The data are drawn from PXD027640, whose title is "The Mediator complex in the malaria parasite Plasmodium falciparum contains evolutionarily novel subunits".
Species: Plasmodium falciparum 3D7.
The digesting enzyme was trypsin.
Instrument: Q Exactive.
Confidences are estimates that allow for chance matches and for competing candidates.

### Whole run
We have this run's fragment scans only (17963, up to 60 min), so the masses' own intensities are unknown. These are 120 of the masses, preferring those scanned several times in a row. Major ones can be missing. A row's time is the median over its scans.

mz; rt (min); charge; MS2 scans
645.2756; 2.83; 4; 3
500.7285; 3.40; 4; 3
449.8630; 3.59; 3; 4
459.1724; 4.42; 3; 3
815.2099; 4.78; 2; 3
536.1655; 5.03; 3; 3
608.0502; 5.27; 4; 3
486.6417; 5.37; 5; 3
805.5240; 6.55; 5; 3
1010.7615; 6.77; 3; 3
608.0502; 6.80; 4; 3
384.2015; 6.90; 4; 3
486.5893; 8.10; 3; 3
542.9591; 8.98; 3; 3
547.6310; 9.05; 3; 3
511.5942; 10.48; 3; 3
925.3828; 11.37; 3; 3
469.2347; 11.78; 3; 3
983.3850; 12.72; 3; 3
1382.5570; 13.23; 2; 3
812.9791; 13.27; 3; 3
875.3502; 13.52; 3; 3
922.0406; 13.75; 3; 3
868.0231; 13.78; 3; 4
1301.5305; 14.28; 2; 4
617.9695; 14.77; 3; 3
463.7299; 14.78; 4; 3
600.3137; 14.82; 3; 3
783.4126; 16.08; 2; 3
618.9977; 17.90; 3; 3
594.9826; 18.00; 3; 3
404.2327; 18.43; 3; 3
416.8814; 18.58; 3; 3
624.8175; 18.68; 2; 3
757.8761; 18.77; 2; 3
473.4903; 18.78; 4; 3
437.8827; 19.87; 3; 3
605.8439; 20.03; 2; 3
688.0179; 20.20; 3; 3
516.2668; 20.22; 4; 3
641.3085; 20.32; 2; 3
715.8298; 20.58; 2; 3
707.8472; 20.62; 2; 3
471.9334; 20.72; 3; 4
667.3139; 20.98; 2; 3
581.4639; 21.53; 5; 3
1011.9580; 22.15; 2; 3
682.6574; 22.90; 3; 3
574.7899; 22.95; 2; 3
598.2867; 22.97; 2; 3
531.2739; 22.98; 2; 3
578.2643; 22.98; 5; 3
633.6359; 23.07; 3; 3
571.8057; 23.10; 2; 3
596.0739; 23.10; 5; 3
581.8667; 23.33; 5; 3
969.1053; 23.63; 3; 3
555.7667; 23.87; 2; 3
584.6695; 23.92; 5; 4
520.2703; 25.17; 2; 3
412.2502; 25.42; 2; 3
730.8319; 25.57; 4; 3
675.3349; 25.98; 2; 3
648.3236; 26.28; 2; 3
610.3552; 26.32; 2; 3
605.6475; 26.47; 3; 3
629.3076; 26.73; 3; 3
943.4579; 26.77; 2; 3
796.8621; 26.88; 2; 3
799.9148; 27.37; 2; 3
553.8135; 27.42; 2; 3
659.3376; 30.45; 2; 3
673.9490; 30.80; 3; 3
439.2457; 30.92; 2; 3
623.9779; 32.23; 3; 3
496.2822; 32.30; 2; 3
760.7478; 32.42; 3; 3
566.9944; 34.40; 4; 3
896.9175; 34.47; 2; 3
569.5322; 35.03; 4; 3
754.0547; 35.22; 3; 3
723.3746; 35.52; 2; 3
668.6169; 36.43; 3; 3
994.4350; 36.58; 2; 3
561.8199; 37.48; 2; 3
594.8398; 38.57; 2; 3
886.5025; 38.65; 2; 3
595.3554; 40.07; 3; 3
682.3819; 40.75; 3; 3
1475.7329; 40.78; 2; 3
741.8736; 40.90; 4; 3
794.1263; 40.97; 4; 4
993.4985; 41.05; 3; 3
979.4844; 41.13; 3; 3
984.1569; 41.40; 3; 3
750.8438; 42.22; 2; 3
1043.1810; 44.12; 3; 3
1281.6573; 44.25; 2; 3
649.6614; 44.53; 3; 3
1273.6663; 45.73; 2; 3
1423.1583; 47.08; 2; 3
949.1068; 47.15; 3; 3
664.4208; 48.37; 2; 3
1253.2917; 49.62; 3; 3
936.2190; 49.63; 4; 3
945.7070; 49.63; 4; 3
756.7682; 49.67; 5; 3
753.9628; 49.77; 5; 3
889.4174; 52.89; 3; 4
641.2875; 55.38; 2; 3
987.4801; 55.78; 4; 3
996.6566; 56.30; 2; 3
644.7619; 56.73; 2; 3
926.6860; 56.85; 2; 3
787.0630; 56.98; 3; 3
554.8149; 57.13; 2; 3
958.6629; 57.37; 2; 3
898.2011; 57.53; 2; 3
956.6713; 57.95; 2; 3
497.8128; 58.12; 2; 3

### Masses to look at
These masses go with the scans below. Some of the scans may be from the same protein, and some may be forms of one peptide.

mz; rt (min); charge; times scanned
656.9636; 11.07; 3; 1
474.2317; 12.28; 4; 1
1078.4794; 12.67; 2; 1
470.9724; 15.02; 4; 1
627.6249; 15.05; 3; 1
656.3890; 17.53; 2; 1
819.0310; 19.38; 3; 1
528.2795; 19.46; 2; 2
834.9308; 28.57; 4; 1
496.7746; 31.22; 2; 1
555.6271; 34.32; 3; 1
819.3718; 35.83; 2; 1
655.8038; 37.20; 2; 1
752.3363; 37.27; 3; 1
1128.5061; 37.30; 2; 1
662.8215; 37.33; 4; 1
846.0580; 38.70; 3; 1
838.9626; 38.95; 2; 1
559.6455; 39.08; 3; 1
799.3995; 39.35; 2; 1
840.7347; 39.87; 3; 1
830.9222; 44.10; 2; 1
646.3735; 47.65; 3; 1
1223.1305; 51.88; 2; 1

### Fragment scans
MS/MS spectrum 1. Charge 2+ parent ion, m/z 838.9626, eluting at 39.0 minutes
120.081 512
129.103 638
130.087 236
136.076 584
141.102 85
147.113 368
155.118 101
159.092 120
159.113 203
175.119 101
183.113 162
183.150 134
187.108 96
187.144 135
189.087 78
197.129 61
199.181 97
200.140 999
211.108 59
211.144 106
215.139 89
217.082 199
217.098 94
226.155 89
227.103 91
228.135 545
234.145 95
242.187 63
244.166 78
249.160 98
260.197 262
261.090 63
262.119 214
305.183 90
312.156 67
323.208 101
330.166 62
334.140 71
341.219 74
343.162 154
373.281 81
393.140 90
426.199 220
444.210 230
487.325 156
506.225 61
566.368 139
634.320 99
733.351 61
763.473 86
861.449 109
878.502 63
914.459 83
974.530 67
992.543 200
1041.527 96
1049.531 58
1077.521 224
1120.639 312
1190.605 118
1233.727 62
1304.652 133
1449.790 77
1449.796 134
Candidate sequences:
* NIDTIKNDYINLLK (99%)
Protein: Uncharacterized protein (PF3D7_0707200, C0H4L9)
Assigned peaks: a2 (200.140), y1-H2O (129.103), imm(Y) (136.076), b2 (228.135), y1 (147.113), y9 (1120.639), y2 (260.197), y1-NH3 (130.087), b4 (444.210), b9 (1077.521), b4-H2O (426.199), y8 (992.543), DT internal (217.082), y4 (487.325), b3 (343.162), TI-CO internal (187.144), y12 (1449.796), b11 (1304.652), b10 (1190.605), NDY internal (393.140), TI internal (215.139), y6 (763.473), b8 (914.459), y3 (373.281), DT-CO internal (189.087), INL internal (341.219), y8-H2O (974.530), IDT-H2O internal (312.156), y2-H2O (242.187), y7 (878.502), y10 (1233.727), IDT internal (330.166), NDYI internal (506.225), TI-H2O internal (197.129), b2-NH3 (211.108), a9 (1049.531)

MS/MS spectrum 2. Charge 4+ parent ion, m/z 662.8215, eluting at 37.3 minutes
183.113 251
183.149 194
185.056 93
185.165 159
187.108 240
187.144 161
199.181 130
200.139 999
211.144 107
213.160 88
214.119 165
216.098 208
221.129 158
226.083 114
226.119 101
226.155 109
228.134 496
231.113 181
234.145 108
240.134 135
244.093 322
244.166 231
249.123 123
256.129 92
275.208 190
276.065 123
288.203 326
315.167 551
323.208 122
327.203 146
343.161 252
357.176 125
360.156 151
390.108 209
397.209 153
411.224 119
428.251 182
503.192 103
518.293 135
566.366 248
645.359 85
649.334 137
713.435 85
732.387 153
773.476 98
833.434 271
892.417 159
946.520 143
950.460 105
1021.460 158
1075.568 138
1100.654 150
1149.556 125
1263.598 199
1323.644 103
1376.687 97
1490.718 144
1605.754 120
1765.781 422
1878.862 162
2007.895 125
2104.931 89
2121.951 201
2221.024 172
Candidate sequences:
* SINIVNEIC[+57.0215]DNINKENEMNEKK (99%)
Protein: Uncharacterized protein (PF3D7_0707200, C0H4L9)
Assigned peaks: b3 (315.167), y14 (1765.781), VNE internal (343.161), b2-H2O (183.113), C[+57.0215]DN internal (390.108), y17 (2121.951), y10 (1263.598), y2 (275.208), b4 (428.251), y18 (2221.024), y15 (1878.862), y7 (892.417), y8 (1021.460), NIV internal (327.203), y12 (1490.718), y5 (649.334), y4 (518.293), y9 (1149.556), NEI internal (357.176), y16 (2007.895), y13 (1605.754), b4-NH3 (411.224), IC[+57.0215]DN internal (503.192), y11 (1376.687), y17-NH3 (2104.931)

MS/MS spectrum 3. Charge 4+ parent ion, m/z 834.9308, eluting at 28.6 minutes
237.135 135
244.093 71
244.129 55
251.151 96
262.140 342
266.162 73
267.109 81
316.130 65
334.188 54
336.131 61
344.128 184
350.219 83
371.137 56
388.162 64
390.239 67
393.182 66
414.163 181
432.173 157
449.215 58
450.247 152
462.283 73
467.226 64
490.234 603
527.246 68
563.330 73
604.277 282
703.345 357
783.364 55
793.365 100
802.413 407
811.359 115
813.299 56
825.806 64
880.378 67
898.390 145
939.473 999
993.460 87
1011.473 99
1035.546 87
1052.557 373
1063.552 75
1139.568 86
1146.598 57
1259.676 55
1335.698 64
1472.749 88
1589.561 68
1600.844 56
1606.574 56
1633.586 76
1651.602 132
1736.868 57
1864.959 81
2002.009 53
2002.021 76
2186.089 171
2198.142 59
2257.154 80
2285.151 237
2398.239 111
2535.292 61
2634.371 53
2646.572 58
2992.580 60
Candidate sequences:
* TDQSIEHSIKPVHKDEINNVIHVVNPMDK (99%)
Protein: Uncharacterized protein (PF3D7_0707200, C0H4L9)
Assigned peaks: y8 (939.473), y4 (490.234), y7 (802.413), y9 (1052.557), y6 (703.345), y2 (262.140), y5 (604.277), b20 (2285.151), PMD internal (344.128), b4-H2O (414.163), b19 (2186.089), b4 (432.173), HVVN internal (450.247), b8 (898.390), VH internal (237.135), b7 (811.359), b21 (2398.239), b9 (1011.473), IH internal (251.151), b13 (1472.749), b9-H2O (993.460), b10 (1139.568), VIH internal (350.219), EH internal (267.109), y16 (1864.959), a20 (2257.154), y17 (2002.021), KPVH internal (462.283), HK internal (266.162), DQ internal (244.093), b5-H2O (527.246), b8-H2O (880.378), y3 (393.182), b12 (1335.698), SIEH internal (467.226), b22 (2535.292), y26 (2992.580), y19 (2198.142), y15 (1736.868), b14 (1600.844), y2-H2O (244.129), a7 (783.364), PVH internal (334.188), b23 (2634.371)

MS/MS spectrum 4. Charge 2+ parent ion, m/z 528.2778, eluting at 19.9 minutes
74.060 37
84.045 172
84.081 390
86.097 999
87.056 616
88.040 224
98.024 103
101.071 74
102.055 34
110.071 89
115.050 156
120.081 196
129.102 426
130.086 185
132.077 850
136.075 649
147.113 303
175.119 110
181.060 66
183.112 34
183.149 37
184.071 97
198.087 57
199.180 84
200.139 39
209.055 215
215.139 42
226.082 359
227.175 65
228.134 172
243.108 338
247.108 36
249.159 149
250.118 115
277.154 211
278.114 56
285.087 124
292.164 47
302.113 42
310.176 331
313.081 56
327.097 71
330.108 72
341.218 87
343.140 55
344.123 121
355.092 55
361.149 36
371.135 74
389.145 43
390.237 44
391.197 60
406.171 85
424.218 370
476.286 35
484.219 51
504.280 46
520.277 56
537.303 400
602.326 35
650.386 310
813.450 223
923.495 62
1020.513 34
Candidate sequences:
* NQYLLNYK (99%)
Protein: Uncharacterized protein (PF3D7_0707200, C0H4L9)
Assigned peaks: imm(L/I) (86.097), imm(Y) (136.075), a1 (87.056), y1-H2O (129.102), y4 (537.303), imm(K-NH3) (84.081), y3 (424.218), b2-NH3 (226.082), b2 (243.108), y2 (310.176), y5 (650.386), y1 (147.113), y6 (813.450), YL internal (277.154), y1-NH3 (130.086), LN internal (228.134), imm(Q-NH3) (84.045), YL-CO internal (249.159), NY-CO internal (250.118), LLN internal (341.218), b3 (406.171), LL-CO internal (199.180), imm(Q) (101.071), LL internal (227.175), LNY internal (391.197), y4-NH3 (520.277), NY internal (278.114), y2-H2O (292.164), YLLN internal (504.280), YLL internal (390.237), b3-NH3 (389.145), LN-CO internal (200.139)

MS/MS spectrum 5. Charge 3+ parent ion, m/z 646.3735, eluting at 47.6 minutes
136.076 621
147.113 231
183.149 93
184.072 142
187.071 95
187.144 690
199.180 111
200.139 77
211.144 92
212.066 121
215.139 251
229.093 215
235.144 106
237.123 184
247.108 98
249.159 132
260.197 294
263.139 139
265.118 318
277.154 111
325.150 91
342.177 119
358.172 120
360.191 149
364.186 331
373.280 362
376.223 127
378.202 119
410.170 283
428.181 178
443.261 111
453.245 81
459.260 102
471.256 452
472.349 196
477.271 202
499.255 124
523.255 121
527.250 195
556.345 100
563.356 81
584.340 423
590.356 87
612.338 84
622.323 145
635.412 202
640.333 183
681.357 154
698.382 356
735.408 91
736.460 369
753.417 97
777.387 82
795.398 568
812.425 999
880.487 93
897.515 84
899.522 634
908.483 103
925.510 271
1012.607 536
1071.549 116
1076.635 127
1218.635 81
Candidate sequences:
* KNDIINNILYTYVLLK (99%)
Protein: Uncharacterized protein (PF3D7_0707200, C0H4L9)
Assigned peaks: b7 (812.425), y3++ (187.144), y7 (899.522), imm(Y) (136.076), b7-NH3 (795.398), y8 (1012.607), b4 (471.256), b5 (584.340), y6 (736.460), y3 (373.280), b6 (698.382), TYV internal (364.186), YT internal (265.118), y2 (260.197), YTY-H2O internal (410.170), b8 (925.510), y1 (147.113), NN internal (229.093), y5 (635.412), TYVL internal (477.271), y4 (472.349), YTYV internal (527.250), YT-CO internal (237.123), YTY internal (428.181), b6-NH3 (681.357), LYT-H2O internal (360.191), YV internal (263.139), LY-CO internal (249.159), YVL internal (376.223), b3 (358.172), LYT internal (378.202), INN internal (342.177), a4 (443.261), LY internal (277.154), YV-CO internal (235.144), b8-NH3 (908.483), a5 (556.345), YT-H2O internal (247.108), a8 (897.515), b4-H2O (453.245)

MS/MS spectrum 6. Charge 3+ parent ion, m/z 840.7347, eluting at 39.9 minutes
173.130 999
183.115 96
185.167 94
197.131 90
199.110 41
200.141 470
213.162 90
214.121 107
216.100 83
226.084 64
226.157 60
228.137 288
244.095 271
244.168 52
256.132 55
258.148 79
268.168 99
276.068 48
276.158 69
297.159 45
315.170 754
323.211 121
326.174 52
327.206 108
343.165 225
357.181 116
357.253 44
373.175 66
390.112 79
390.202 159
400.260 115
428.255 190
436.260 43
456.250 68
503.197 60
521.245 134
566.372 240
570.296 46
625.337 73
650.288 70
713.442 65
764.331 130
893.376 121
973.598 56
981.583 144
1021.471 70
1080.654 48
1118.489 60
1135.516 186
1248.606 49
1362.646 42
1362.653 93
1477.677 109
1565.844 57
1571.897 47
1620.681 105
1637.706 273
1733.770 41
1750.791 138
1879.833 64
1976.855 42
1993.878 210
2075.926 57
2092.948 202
Relative to scan 2, this peptide measures about 128.07 Da lighter. Recurring here: scan 2's b3 and b4. Shifted by that mass: scan 2's y7 to 764.331 (y6 here), y8 to 893.376 (y7 here), y9 to 1021.471 (y8 here), y10 to 1135.516 (y9 here), y11 to 1248.606 (y10 here).
Candidate sequences:
* SINIVNEIC[+57.0215]DNINKENEMNEK (90%)
Protein: Uncharacterized protein (PF3D7_0707200, C0H4L9)
Assigned peaks: a2 (173.130), b3 (315.170), IN-CO internal (200.141), IN internal (228.137), y13 (1637.706), NE internal (244.095), VNE internal (343.165), y16 (1993.878), y17 (2092.948), b4 (428.255), y9 (1135.516), y3 (390.202), y14 (1750.791), y4 (521.245), y6 (764.331), y7 (893.376), NEI internal (357.181), a4 (400.260), y12 (1477.677), NIV internal (327.206), VN internal (214.121), y13-NH3 (1620.681), b2-H2O (183.115), IV-CO internal (185.167), IV internal (213.162), NE-CO internal (216.100), C[+57.0215]DN internal (390.112), y2-H2O (258.148), y8 (1021.471), y5 (650.288), y2 (276.158), IVNE internal (456.250), y3-NH3 (373.175), NE-H2O internal (226.084), y15 (1879.833), IC[+57.0215]DN internal (503.197), y9-NH3 (1118.489), y17-NH3 (2075.926), y10 (1248.606), C[+57.0215]D internal (276.068), b3-H2O (297.159), y16-NH3 (1976.855), y11 (1362.646), y14-NH3 (1733.770)

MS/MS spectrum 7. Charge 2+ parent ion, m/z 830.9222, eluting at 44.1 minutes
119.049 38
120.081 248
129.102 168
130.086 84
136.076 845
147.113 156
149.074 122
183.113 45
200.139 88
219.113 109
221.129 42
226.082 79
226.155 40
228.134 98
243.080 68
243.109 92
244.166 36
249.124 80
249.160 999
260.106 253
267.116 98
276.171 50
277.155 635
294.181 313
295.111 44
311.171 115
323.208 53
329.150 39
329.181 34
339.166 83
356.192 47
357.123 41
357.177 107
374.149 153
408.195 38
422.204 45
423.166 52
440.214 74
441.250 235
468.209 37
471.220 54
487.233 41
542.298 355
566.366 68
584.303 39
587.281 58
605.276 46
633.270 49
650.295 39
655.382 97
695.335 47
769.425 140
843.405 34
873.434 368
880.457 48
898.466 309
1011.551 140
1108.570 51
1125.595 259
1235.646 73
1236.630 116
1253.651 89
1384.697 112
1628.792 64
Candidate sequences:
* LYMQNIENITFFK (99%)
Protein: Uncharacterized protein (PF3D7_0707200, C0H4L9)
Assigned peaks: a2 (249.160), imm(Y) (136.076), b2 (277.155), y4 (542.298), y2 (294.181), y7 (898.466), y9 (1125.595), MQ internal (260.106), imm(F) (120.081), y3 (441.250), y1-H2O (129.102), y1 (147.113), MQN internal (374.149), y6 (769.425), y8 (1011.551), y10-NH3 (1236.630), NIT-H2O internal (311.171), y11 (1384.697), NIE internal (357.177), YM-CO internal (267.116), NI internal (228.134), y5 (655.382), QN internal (243.109), y10 (1253.651), NI-CO internal (200.139), y1-NH3 (130.086), NIE-H2O internal (339.166), TF internal (249.124), y10-H2O (1235.646), NIEN internal (471.220), YMQ internal (423.166), y9-NH3 (1108.570), y2-H2O (276.171), b5-NH3 (633.270), y7-H2O (880.457), QNI internal (356.192), YM internal (295.111), TF-CO internal (221.129), MQNI internal (487.233), b5 (650.295), b3 (408.195), NIT internal (329.181)

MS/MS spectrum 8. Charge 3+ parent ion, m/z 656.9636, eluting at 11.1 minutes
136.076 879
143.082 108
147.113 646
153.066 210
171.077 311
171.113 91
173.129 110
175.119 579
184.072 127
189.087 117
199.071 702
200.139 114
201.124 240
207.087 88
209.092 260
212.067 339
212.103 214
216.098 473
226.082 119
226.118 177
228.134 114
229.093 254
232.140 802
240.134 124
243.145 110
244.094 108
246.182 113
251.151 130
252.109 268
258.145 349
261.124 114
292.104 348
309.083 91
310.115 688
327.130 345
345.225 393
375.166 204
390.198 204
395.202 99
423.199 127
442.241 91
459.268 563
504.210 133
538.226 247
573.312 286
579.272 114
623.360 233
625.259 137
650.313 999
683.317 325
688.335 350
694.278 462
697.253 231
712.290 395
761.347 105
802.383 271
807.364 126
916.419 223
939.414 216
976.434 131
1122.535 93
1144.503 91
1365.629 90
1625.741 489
Candidate sequences:
* NTQPYNETNKEPYNEK (80%)
Protein: Uncharacterized protein (PF3D7_0707200, C0H4L9), if the peptide is right
Assigned peaks: y5 (650.313), imm(Y) (136.076), b2-NH3 (199.071), y1 (147.113), y13 (1625.741), b2 (216.098), y2-H2O (258.145), b3-NH3 (327.130), y11++ (683.317), PYN internal (375.166), y3 (390.198), PYNE internal (504.210), b4-H2O (423.199), y6-H2O (761.347), y9 (1122.535), y11 (1365.629)

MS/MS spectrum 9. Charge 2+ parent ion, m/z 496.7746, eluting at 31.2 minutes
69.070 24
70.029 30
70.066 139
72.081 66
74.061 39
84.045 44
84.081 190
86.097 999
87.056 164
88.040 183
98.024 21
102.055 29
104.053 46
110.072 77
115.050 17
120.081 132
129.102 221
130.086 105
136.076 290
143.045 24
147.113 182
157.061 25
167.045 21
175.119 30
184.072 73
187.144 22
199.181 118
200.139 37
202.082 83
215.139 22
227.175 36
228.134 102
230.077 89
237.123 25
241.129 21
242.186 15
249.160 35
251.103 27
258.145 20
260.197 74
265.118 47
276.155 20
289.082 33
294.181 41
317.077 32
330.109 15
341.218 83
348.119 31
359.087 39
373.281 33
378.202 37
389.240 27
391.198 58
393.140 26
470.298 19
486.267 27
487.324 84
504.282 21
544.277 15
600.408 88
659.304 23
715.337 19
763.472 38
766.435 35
Against scan 1, this peptide measures about 684.38 Da lighter. Recurring here: that scan's y1, y2, y3, y4 and y6. Moved by the same mass: that scan's b8 to 230.077 (b2 here), b9 to 393.140 (b3 here).
Candidate sequences:
* NDYINLLK (99%)
Protein: Uncharacterized protein (PF3D7_0707200, C0H4L9)
Assigned peaks: imm(L/I) (86.097), imm(Y) (136.076), y1-H2O (129.102), imm(K-NH3) (84.081), imm(D) (88.040), y1 (147.113), a1 (87.056), LL-CO internal (199.181), y1-NH3 (130.086), IN internal (228.134), b2 (230.077), y5 (600.408), y4 (487.324), a2 (202.082), INL internal (341.218), y2 (260.197), YIN internal (391.198), y6 (763.472), IN-CO internal (200.139), LL internal (227.175), y3 (373.281), b3 (393.140), YINL internal (504.282), y4-NH3 (470.298), b6-H2O (715.337), y2-H2O (242.186)

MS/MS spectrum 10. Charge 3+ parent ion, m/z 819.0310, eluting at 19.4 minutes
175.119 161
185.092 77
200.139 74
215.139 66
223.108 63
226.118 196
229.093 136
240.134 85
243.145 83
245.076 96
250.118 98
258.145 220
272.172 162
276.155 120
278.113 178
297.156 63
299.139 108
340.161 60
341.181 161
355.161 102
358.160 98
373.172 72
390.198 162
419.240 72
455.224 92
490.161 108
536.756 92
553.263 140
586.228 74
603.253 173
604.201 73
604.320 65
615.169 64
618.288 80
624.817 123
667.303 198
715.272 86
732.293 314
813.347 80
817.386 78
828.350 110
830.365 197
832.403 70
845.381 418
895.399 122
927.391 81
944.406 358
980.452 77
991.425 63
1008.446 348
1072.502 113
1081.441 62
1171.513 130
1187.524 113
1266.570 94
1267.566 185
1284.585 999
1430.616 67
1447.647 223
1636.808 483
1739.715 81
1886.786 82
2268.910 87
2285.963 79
Candidate sequences:
* KNNMDEIYYPDKNYNYNEK (99%)
Protein: Uncharacterized protein (PF3D7_0707200, C0H4L9)
Assigned peaks: y10 (1284.585), b7 (845.381), y7 (944.406), b8 (1008.446), b6 (732.293), y11 (1447.647), y2-H2O (258.145), y5 (667.303), y6 (830.365), b2-NH3 (226.118), y10-NH3 (1267.566), NY internal (278.113), b5 (603.253), y3 (390.198), PDK internal (341.181), y4 (553.263), NN internal (229.093), b9 (1171.513), y2 (276.155), y8 (1072.502), y9 (1187.524), b7-NH3 (828.350), NMDE internal (490.161), DEI internal (358.160), NY-CO internal (250.118), DE internal (245.076), y10-H2O (1266.570), y8++ (536.756), PDKN internal (455.224), b6-NH3 (715.272), b2 (243.145), y7-NH3 (927.391), precursor-NH3+++ (813.347), PDKNY internal (618.288), a7 (817.386), a8 (980.452), b5-NH3 (586.228), y3-NH3 (373.172), y11-NH3 (1430.616), b8-NH3 (991.425), b3-NH3 (340.161)

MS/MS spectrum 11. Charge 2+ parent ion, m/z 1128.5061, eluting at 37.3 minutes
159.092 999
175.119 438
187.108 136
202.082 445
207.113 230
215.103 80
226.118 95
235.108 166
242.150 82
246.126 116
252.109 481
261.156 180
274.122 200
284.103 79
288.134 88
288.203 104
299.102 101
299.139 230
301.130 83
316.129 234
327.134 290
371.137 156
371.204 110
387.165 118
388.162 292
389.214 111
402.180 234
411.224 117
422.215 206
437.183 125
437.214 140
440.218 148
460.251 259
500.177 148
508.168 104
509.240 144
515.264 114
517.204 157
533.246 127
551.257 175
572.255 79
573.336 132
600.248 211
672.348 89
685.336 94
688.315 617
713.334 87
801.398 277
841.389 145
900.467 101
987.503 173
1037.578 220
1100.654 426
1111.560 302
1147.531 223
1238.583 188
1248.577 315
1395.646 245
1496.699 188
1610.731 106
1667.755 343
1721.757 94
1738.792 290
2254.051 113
Candidate sequences:
* SFYDNDFKGESNFMLAQNK via the M+1 peak (85%)
Protein: Uncharacterized protein (PF3D7_0707200, C0H4L9)
Assigned peaks: y4 (460.251), a2 (207.113), y11 (1238.583), y2 (261.156), b2 (235.108), y5 (573.336), y3 (389.214), y3-H2O (371.204)

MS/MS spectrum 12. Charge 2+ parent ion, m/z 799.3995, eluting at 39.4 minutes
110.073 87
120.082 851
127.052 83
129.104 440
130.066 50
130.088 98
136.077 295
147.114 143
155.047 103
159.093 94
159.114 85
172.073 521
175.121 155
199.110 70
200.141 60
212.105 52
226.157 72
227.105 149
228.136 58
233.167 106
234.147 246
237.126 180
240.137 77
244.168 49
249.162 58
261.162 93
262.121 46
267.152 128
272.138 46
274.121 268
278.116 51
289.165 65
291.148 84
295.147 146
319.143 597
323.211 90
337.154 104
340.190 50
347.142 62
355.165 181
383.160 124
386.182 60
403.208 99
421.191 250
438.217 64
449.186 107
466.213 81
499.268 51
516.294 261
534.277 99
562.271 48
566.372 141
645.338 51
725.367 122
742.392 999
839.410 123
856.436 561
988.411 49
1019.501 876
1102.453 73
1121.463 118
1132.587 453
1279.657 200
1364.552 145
Candidate sequences:
* GNFFLYNPELNNR (90%)
Protein: Uncharacterized protein (PF3D7_0707200, C0H4L9)
Assigned peaks: y6 (742.392), y8 (1019.501), imm(F) (120.082), b3 (319.143), y7 (856.436), b2 (172.073), y9 (1132.587), imm(Y) (136.077), y4 (516.294), y10 (1279.657), y1 (175.121), PE internal (227.105), FF internal (295.147), FF-CO internal (267.152), y7-NH3 (839.410), y6-NH3 (725.367), b4-NH3 (449.186), FL-CO internal (233.167), b2-NH3 (155.047), y3 (403.208), FL internal (261.162), a3 (291.148), b4 (466.213), PE-CO internal (199.110), y2 (289.165), a4 (438.217), LN-CO internal (200.141), y3-NH3 (386.182), LN internal (228.136), NP internal (212.105), y5 (645.338), YN internal (278.116), y4-NH3 (499.268), PEL internal (340.190), b5-NH3 (562.271), y2-NH3 (272.138), NF internal (262.121)

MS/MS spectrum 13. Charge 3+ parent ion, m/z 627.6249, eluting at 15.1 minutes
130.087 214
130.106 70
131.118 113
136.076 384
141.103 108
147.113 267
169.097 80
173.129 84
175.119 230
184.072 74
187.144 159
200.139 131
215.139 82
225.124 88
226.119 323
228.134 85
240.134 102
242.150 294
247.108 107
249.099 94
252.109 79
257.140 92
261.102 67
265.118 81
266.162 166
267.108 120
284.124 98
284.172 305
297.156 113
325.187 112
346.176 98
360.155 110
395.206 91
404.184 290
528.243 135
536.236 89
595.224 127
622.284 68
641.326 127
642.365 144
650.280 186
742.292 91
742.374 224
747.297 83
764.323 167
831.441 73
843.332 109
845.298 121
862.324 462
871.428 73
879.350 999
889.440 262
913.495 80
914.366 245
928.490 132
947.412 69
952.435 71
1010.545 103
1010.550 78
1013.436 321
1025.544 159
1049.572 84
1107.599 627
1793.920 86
Candidate sequences:
* HFHNNNDIFTLDEHK (99%)
Protein: Uncharacterized protein (PF3D7_0707200, C0H4L9)
Assigned peaks: b7 (879.350), b7-NH3 (862.324), y2 (284.172), b3-H2O (404.184), y1 (147.113), y7 (889.440), y6 (742.374), y1-NH3 (130.087), b5 (650.280), b6 (764.323), y2-H2O (266.162), y4 (528.243), y5 (641.326), a2 (257.140), y3-H2O (395.206), b4 (536.236), b6-NH3 (747.297), y7-H2O (871.428), a5 (622.284)

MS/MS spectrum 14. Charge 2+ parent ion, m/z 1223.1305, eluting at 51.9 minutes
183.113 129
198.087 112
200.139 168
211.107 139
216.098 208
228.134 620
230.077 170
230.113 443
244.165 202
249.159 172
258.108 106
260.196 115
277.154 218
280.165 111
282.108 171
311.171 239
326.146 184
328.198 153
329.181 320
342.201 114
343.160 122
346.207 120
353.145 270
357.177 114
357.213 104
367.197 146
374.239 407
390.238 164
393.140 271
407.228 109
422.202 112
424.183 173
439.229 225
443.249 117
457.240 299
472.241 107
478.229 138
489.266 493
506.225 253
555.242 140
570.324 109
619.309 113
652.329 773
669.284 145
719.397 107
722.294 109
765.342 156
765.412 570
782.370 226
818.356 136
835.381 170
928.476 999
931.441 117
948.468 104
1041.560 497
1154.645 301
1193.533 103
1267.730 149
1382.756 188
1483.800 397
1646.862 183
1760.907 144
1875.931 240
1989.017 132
Candidate sequences:
* INTQLDNYTDLLIYLYDNIK (99%)
Protein: Uncharacterized protein (PF3D7_0707200, C0H4L9)
Assigned peaks: y7 (928.476), y5 (652.329), b2 (228.134), y6 (765.412), y8 (1041.560), y4 (489.266), TQ internal (230.113), y3 (374.239), y12 (1483.800), b3 (329.181), y9 (1154.645), b4 (457.240), DNY internal (393.140), LDNY internal (506.225), y15 (1875.931), b3-H2O (311.171), b7-NH3 (782.370), b4-H2O (439.229), IY internal (277.154), NT internal (216.098), y11 (1382.756), y13 (1646.862), IY-CO internal (249.159), DN internal (230.077), a2 (200.139), LIY internal (390.238), y10 (1267.730), y14 (1760.907), YLYD internal (555.242), b2-NH3 (211.107), y16 (1989.017), LDN internal (343.160), TDLL internal (443.249), y2 (260.196), QLD internal (357.177), DLL internal (342.201), NT-H2O internal (198.087), b5 (570.324), y4-NH3 (472.241), y3-NH3 (357.213)

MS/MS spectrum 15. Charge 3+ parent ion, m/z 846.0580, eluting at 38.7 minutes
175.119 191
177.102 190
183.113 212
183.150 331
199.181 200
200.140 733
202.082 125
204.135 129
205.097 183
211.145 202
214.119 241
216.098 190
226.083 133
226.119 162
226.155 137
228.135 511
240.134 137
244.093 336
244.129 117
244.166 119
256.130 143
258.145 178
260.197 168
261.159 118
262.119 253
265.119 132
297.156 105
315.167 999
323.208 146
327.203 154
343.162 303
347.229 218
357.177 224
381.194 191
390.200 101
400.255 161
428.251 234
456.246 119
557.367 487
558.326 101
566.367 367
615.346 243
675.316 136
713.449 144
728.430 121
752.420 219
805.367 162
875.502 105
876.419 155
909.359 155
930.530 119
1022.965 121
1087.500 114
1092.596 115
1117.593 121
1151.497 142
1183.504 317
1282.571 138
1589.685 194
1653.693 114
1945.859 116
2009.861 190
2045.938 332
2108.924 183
Compared with scan 6, the neutral mass is about 15.97 Da heavier. The peaks in common include that scan's b3, b4 and y3. Moved by the same mass: scan 6's y7 to 909.359, y9 to 1151.497, y13 to 1653.693, y16 to 2009.861, y17 to 2108.924.
Candidate sequences:
* SINIVNEIC[+57.0215]DNINKENEM[+15.9949]NEK (90%)
Protein: Uncharacterized protein (PF3D7_0707200, C0H4L9)
Assigned peaks: b3 (315.167), b4 (428.251), b2-H2O (183.113), y13-CH4SO (1589.685), y16 (2009.861), y17 (2108.924), y2-H2O (258.145), a4 (400.255), y7 (909.359), y9 (1151.497), y16-CH4SO (1945.859), y13 (1653.693), y9-CH4SO (1087.500), b3-H2O (297.156), y3 (390.200)

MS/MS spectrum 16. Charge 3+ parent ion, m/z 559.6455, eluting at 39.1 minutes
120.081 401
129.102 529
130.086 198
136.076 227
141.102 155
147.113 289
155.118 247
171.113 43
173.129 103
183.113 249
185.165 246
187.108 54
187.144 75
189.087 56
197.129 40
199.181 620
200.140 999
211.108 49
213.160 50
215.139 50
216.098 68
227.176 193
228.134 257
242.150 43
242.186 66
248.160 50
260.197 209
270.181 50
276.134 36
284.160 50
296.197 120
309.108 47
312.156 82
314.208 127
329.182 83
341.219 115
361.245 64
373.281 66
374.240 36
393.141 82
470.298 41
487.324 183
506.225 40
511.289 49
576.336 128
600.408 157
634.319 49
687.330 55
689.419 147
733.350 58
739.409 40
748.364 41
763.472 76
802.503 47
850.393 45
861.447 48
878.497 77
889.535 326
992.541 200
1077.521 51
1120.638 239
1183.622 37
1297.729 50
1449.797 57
Same neutral mass as scan 1, in a different charge state and at about the same time. The peaks in common include scan 1's y2, y3, y4, y6, y7, y8, y9 and y12.
Candidate sequences:
* NIDTIKNDYINLLK (98%)
Protein: Uncharacterized protein (PF3D7_0707200, C0H4L9)
Assigned peaks: a2 (200.140), y1-H2O (129.102), y1 (147.113), b2 (228.134), y9 (1120.638), imm(Y) (136.076), y2 (260.197), y8 (992.541), y1-NH3 (130.086), y4 (487.324), y5 (600.408), INL internal (341.219), NDY internal (393.141), y7 (878.497), y6 (763.472), y3++ (187.144), y3 (373.281), y2-H2O (242.186), y12 (1449.797), b9 (1077.521), b2-NH3 (211.108), y4-NH3 (470.298), NDYI internal (506.225)

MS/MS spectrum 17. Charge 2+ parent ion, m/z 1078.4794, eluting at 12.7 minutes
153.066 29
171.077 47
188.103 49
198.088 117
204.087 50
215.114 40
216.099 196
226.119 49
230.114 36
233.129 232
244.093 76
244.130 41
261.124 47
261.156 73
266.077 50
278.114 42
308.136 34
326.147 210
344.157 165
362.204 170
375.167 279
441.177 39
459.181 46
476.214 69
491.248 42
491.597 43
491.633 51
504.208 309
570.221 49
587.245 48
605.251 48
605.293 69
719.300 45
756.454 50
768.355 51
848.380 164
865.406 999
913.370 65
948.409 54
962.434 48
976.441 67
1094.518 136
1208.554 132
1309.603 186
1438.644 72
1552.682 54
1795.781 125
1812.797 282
Candidate sequences:
* NTQPYNETNTQPYNETNK (99%)
Protein: Uncharacterized protein (PF3D7_0707200, C0H4L9)
Assigned peaks: y7 (865.406), PYNE internal (504.208), y15 (1812.797), PYN internal (375.167), PY-CO internal (233.129), b3-H2O (326.147), b2 (216.099), y11 (1309.603), y3 (362.204), b3 (344.157), y7-NH3 (848.380), y9 (1094.518), y10 (1208.554), y15-NH3 (1795.781), b2-H2O (198.088), NE internal (244.093), y2 (261.156), y12 (1438.644), y5 (605.293), y8-NH3 (976.441), y13 (1552.682), b8 (948.409), y6 (768.355), QP internal (226.119), a2 (188.103), b5-NH3 (587.245), PY internal (261.124), PYNETN internal (719.300), y4 (491.248), YN internal (278.114), y2-NH3 (244.130), TQ internal (230.114)

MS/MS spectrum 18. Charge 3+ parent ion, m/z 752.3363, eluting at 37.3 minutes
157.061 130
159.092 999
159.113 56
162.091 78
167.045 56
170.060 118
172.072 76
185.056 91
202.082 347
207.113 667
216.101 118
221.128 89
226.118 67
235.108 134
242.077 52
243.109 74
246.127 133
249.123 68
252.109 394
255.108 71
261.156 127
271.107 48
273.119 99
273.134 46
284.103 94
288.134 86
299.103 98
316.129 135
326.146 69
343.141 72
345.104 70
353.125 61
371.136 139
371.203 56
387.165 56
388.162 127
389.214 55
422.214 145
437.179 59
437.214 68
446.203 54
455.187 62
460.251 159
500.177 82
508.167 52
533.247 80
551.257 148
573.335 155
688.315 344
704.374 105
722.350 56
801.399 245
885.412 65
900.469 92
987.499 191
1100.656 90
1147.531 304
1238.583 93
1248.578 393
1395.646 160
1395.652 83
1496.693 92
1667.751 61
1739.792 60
Candidate sequences:
* SFYDNDFKGESNFMLAQNK (90%)
Protein: Uncharacterized protein (PF3D7_0707200, C0H4L9)
Assigned peaks: a2 (207.113), y4 (460.251), y5 (573.335), b2 (235.108), y2 (261.156), y6 (704.374), y11 (1238.583), y3-H2O (371.203), y3 (389.214)

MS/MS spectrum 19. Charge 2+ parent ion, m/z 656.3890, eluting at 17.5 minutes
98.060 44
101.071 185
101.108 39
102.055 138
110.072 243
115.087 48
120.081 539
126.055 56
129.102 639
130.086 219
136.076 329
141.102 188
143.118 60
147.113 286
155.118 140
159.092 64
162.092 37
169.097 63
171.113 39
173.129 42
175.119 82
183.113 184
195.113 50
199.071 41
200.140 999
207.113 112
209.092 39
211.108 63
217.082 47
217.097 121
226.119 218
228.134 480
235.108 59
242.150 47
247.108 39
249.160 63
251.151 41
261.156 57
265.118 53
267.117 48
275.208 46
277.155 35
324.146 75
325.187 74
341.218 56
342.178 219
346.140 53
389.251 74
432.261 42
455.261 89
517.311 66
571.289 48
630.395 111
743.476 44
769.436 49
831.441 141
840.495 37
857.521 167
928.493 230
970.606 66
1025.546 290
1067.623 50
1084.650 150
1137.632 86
Candidate sequences:
* NININIIQNKK (99%)
Protein: Uncharacterized protein (PF3D7_0707200, C0H4L9)
Assigned peaks: a2 (200.140), y1-H2O (129.102), b2 (228.134), y1 (147.113), b3 (342.178), y1-NH3 (130.086), imm(Q) (101.071), y7 (857.521), y9 (1084.650), y5 (630.395), b4 (455.261), y3 (389.251), y8 (970.606), y4 (517.311), b2-NH3 (211.108), INI internal (341.218), y9-NH3 (1067.623), y2 (275.208), y6 (743.476), imm(K) (101.108), y7-NH3 (840.495)

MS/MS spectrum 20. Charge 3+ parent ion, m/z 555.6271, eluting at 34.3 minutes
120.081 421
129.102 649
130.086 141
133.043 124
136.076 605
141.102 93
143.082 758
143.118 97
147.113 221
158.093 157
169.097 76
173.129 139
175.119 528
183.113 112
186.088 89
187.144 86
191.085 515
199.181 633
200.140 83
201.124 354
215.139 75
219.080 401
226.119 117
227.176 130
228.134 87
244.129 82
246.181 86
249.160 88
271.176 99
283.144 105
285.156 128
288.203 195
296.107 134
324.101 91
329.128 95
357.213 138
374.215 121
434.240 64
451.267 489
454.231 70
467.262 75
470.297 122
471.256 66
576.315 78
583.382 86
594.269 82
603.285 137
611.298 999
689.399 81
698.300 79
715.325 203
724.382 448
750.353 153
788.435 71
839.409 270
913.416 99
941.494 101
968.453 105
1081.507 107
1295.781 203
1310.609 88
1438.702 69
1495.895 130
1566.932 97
Candidate sequences:
* LIKDINEDLC[+57.0215]YLR (99%)
Protein: Uncharacterized protein (PF3D7_0707200, C0H4L9)
Assigned peaks: y4 (611.298), a2 (199.181), imm(Y) (136.076), y1 (175.119), y3 (451.267), y5 (724.382), y6 (839.409), y2 (288.203), y1-NH3 (158.093), IKD internal (357.213), C[+57.0215]Y-CO internal (296.107), b2 (227.176), imm(C(cam)) (133.043), b4 (470.297), y7 (968.453), b8 (941.494), y2-NH3 (271.176), C[+57.0215]Y internal (324.101), y10 (1310.609), IN internal (228.134), b5 (583.382), IN-CO internal (200.140), y4-NH3 (594.269), KD internal (244.129), y11 (1438.702), KDIN internal (471.256), y3-NH3 (434.240)

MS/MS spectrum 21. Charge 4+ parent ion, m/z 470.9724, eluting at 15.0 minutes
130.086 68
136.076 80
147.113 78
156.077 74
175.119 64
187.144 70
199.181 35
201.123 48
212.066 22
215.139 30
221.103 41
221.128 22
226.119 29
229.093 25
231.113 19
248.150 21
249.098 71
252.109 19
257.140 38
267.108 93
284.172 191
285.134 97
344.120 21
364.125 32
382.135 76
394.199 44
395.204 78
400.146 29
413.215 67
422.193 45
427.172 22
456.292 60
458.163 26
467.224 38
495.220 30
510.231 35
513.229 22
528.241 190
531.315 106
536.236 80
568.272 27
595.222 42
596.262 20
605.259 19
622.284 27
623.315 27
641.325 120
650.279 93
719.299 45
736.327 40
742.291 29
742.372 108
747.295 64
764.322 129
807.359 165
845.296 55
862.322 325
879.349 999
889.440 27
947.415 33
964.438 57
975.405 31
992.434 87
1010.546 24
The same neutral mass as scan 13, at another charge and at about the same time. The peaks in common include scan 13's b6, b7, y1, y2, y4, y5, y6 and y7.
Candidate sequences:
* HFHNNNDIFTLDEHK (99%)
Protein: Uncharacterized protein (PF3D7_0707200, C0H4L9)
Assigned peaks: b7 (879.349), b7-NH3 (862.322), y2 (284.172), y4 (528.241), b6 (764.322), y5 (641.325), y6 (742.372), b2 (285.134), EH internal (267.108), b5 (650.279), b8 (992.434), b4 (536.236), y3-H2O (395.204), y1 (147.113), DEH internal (382.135), EH-H2O internal (249.098), TL-CO internal (187.144), y1-NH3 (130.086), y3 (413.215), b6-NH3 (747.295), a8 (964.438), b3 (422.193), a3 (394.199), a6 (736.327), a2 (257.140), y4-H2O (510.231), DEH-H2O internal (364.125), b8-NH3 (975.405), LDEH internal (495.220), TL internal (215.139), a5 (622.284), y5-H2O (623.315), y7 (889.440), NNND internal (458.163), NN internal (229.093), NND internal (344.120), HN internal (252.109)

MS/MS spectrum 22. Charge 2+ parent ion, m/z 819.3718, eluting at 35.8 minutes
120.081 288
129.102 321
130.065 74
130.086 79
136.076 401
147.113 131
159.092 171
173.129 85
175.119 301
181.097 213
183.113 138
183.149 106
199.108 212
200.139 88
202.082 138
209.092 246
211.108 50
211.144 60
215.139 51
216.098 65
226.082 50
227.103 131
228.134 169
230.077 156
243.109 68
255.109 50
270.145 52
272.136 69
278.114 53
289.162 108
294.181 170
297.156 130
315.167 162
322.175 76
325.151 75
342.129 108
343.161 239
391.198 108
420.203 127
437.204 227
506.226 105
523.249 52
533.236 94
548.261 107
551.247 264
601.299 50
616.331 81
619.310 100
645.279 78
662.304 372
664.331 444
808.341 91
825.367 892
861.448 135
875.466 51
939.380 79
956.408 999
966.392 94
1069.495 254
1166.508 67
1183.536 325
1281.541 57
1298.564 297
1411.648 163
Candidate sequences:
* EPLDNLMYNQMNR (99%)
Protein: Uncharacterized protein (PF3D7_0707200, C0H4L9)
Assigned peaks: y7 (956.408), y6 (825.367), b6-H2O (664.331), imm(Y) (136.076), y5 (662.304), y9 (1183.536), y1 (175.119), y10 (1298.564), b5-H2O (551.247), y8 (1069.495), b2-H2O (209.092), LDN internal (343.161), b4-H2O (437.204), a2 (199.108), NL internal (228.134), y11 (1411.648), DN internal (230.077), DN-CO internal (202.082), b2 (227.103), y3 (420.203), y2 (289.162), y4 (548.261), PL-CO internal (183.149), y6-NH3 (808.341), NL-CO internal (200.139), y7-NH3 (939.380), y5-NH3 (645.279), b3-H2O (322.175), y2-NH3 (272.136), NQ internal (243.109), y9-NH3 (1166.508), PL internal (211.144), y10-NH3 (1281.541), YN internal (278.114)

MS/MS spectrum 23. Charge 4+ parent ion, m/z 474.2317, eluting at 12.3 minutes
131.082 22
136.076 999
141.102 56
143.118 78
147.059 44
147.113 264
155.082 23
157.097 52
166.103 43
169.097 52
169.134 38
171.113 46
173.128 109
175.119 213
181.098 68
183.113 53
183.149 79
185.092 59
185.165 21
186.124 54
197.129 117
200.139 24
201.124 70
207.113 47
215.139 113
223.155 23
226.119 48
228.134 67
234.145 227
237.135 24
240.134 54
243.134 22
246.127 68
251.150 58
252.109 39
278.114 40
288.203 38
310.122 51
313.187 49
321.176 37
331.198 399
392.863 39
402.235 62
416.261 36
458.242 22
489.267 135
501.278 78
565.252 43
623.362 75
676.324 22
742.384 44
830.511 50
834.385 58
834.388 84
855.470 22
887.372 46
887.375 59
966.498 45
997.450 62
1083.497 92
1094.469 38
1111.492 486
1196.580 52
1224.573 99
Candidate sequences:
* EISNDRHYNLYSAPSK (90%)
Protein: Uncharacterized protein (PF3D7_0707200, C0H4L9)
Assigned peaks: imm(Y) (136.076), b9-H2O (1111.492), y3 (331.198), y1 (147.113), y2 (234.145), y5 (489.267), a2 (215.139), IS-CO internal (173.128), b10-H2O (1224.573), IS internal (201.124), NL internal (228.134), b8-H2O (997.450), y4 (402.235), PS internal (185.092), b7-H2O (834.385), AP-CO internal (141.102), IS-H2O internal (183.113), AP internal (169.097), y3-H2O++ (157.097), y3-H2O (313.187), y3++ (166.103), b9++ (565.252), YN internal (278.114), NL-CO internal (200.139), b2 (243.134)

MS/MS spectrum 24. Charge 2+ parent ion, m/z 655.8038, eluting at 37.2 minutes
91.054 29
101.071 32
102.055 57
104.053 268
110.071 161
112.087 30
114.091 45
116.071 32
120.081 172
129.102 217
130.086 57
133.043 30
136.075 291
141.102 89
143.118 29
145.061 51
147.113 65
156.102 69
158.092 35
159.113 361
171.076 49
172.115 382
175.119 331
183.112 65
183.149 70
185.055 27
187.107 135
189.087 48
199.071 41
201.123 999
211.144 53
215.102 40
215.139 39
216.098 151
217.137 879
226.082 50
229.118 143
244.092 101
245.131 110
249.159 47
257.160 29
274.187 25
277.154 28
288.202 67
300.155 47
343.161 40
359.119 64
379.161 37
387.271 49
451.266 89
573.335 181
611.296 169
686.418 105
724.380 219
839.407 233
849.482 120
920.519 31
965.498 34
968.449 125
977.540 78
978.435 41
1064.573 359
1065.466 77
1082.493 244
Compared with scan 20, the neutral mass is about 354.27 Da lighter. Shared peaks include scan 20's y1, y2, y3, y4, y5, y6 and y7. Moved by the same mass: scan 20's b5 to 229.118 (b2 here).
Candidate sequences:
* DINEDLC[+57.0215]YLR (99%)
Protein: Uncharacterized protein (PF3D7_0707200, C0H4L9)
Assigned peaks: a2 (201.123), y1 (175.119), imm(Y) (136.075), y8 (1082.493), y6 (839.407), y5 (724.380), y4 (611.296), b2 (229.118), y7 (968.449), y3 (451.266), y8-NH3 (1065.466), y2 (288.202), NED internal (359.119), imm(E) (102.055), b3 (343.161), y1-NH3 (158.092), imm(R-NH3) (112.087), imm(C(cam)) (133.043)
Probable second peptide in the scan: MISGAYLGEIVR, 2+, precursor 654.85. Ions: b2 (245.131), y2 (274.187), y3 (387.271), y5 (573.335), y6 (686.418), y7 (849.482), y8 (920.519), y9 (977.540), y10 (1064.573)

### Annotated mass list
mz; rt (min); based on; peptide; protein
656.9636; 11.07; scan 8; NTQPYNETNKEPYNEK (uncertain); Uncharacterized protein (C0H4L9), if the peptide is right
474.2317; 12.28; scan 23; EISNDRHYNLYSAPSK; Uncharacterized protein (C0H4L9)
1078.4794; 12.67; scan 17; NTQPYNETNTQPYNETNK; Uncharacterized protein (C0H4L9)
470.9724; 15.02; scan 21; HFHNNNDIFTLDEHK; Uncharacterized protein (C0H4L9)
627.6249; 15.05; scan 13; HFHNNNDIFTLDEHK; Uncharacterized protein (C0H4L9)
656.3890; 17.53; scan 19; NININIIQNKK; Uncharacterized protein (C0H4L9)
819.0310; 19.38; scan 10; KNNMDEIYYPDKNYNYNEK; Uncharacterized protein (C0H4L9)
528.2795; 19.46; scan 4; NQYLLNYK; Uncharacterized protein (C0H4L9)
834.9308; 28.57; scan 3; TDQSIEHSIKPVHKDEINNVIHVVNPMDK; Uncharacterized protein (C0H4L9)
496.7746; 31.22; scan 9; NDYINLLK; Uncharacterized protein (C0H4L9)
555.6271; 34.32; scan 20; LIKDINEDLC[+57.0215]YLR; Uncharacterized protein (C0H4L9)
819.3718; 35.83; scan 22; EPLDNLMYNQMNR; Uncharacterized protein (C0H4L9)
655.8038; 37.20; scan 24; DINEDLC[+57.0215]YLR; Uncharacterized protein (C0H4L9)
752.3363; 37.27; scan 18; SFYDNDFKGESNFMLAQNK; Uncharacterized protein (C0H4L9)
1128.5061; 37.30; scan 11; SFYDNDFKGESNFMLAQNK via the M+1 peak; Uncharacterized protein (C0H4L9)
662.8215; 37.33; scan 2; SINIVNEIC[+57.0215]DNINKENEMNEKK; Uncharacterized protein (C0H4L9)
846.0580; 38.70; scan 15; SINIVNEIC[+57.0215]DNINKENEM[+15.9949]NEK; Uncharacterized protein (C0H4L9)
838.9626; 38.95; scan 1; NIDTIKNDYINLLK; Uncharacterized protein (C0H4L9)
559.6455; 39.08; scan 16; NIDTIKNDYINLLK; Uncharacterized protein (C0H4L9)
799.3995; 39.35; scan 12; GNFFLYNPELNNR; Uncharacterized protein (C0H4L9)
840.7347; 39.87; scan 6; SINIVNEIC[+57.0215]DNINKENEMNEK; Uncharacterized protein (C0H4L9)
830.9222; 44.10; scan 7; LYMQNIENITFFK; Uncharacterized protein (C0H4L9)
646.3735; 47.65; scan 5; KNDIINNILYTYVLLK; Uncharacterized protein (C0H4L9)
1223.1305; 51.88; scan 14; INTQLDNYTDLLIYLYDNIK; Uncharacterized protein (C0H4L9)

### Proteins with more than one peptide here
- Scans 1, 2, 3, 4, 5, 6, 7, 9, 10, 11, 12, 13, 14, 15, 16, 17, 18, 19, 20, 21, 22, 23 and 24: 19 peptides of Uncharacterized protein (PF3D7_0707200, C0H4L9). These scans cover residues 1564-1576, 1605-1615, 1629-1636, 1647-1696, 1707-1719, 1743-1758, 1789-1802, 1814-1833, 1837-1849, 1867-1895, 1902-1941, 1943-1955 and 1998-2015 of its 2129 residues. Scan 8 may belong here too.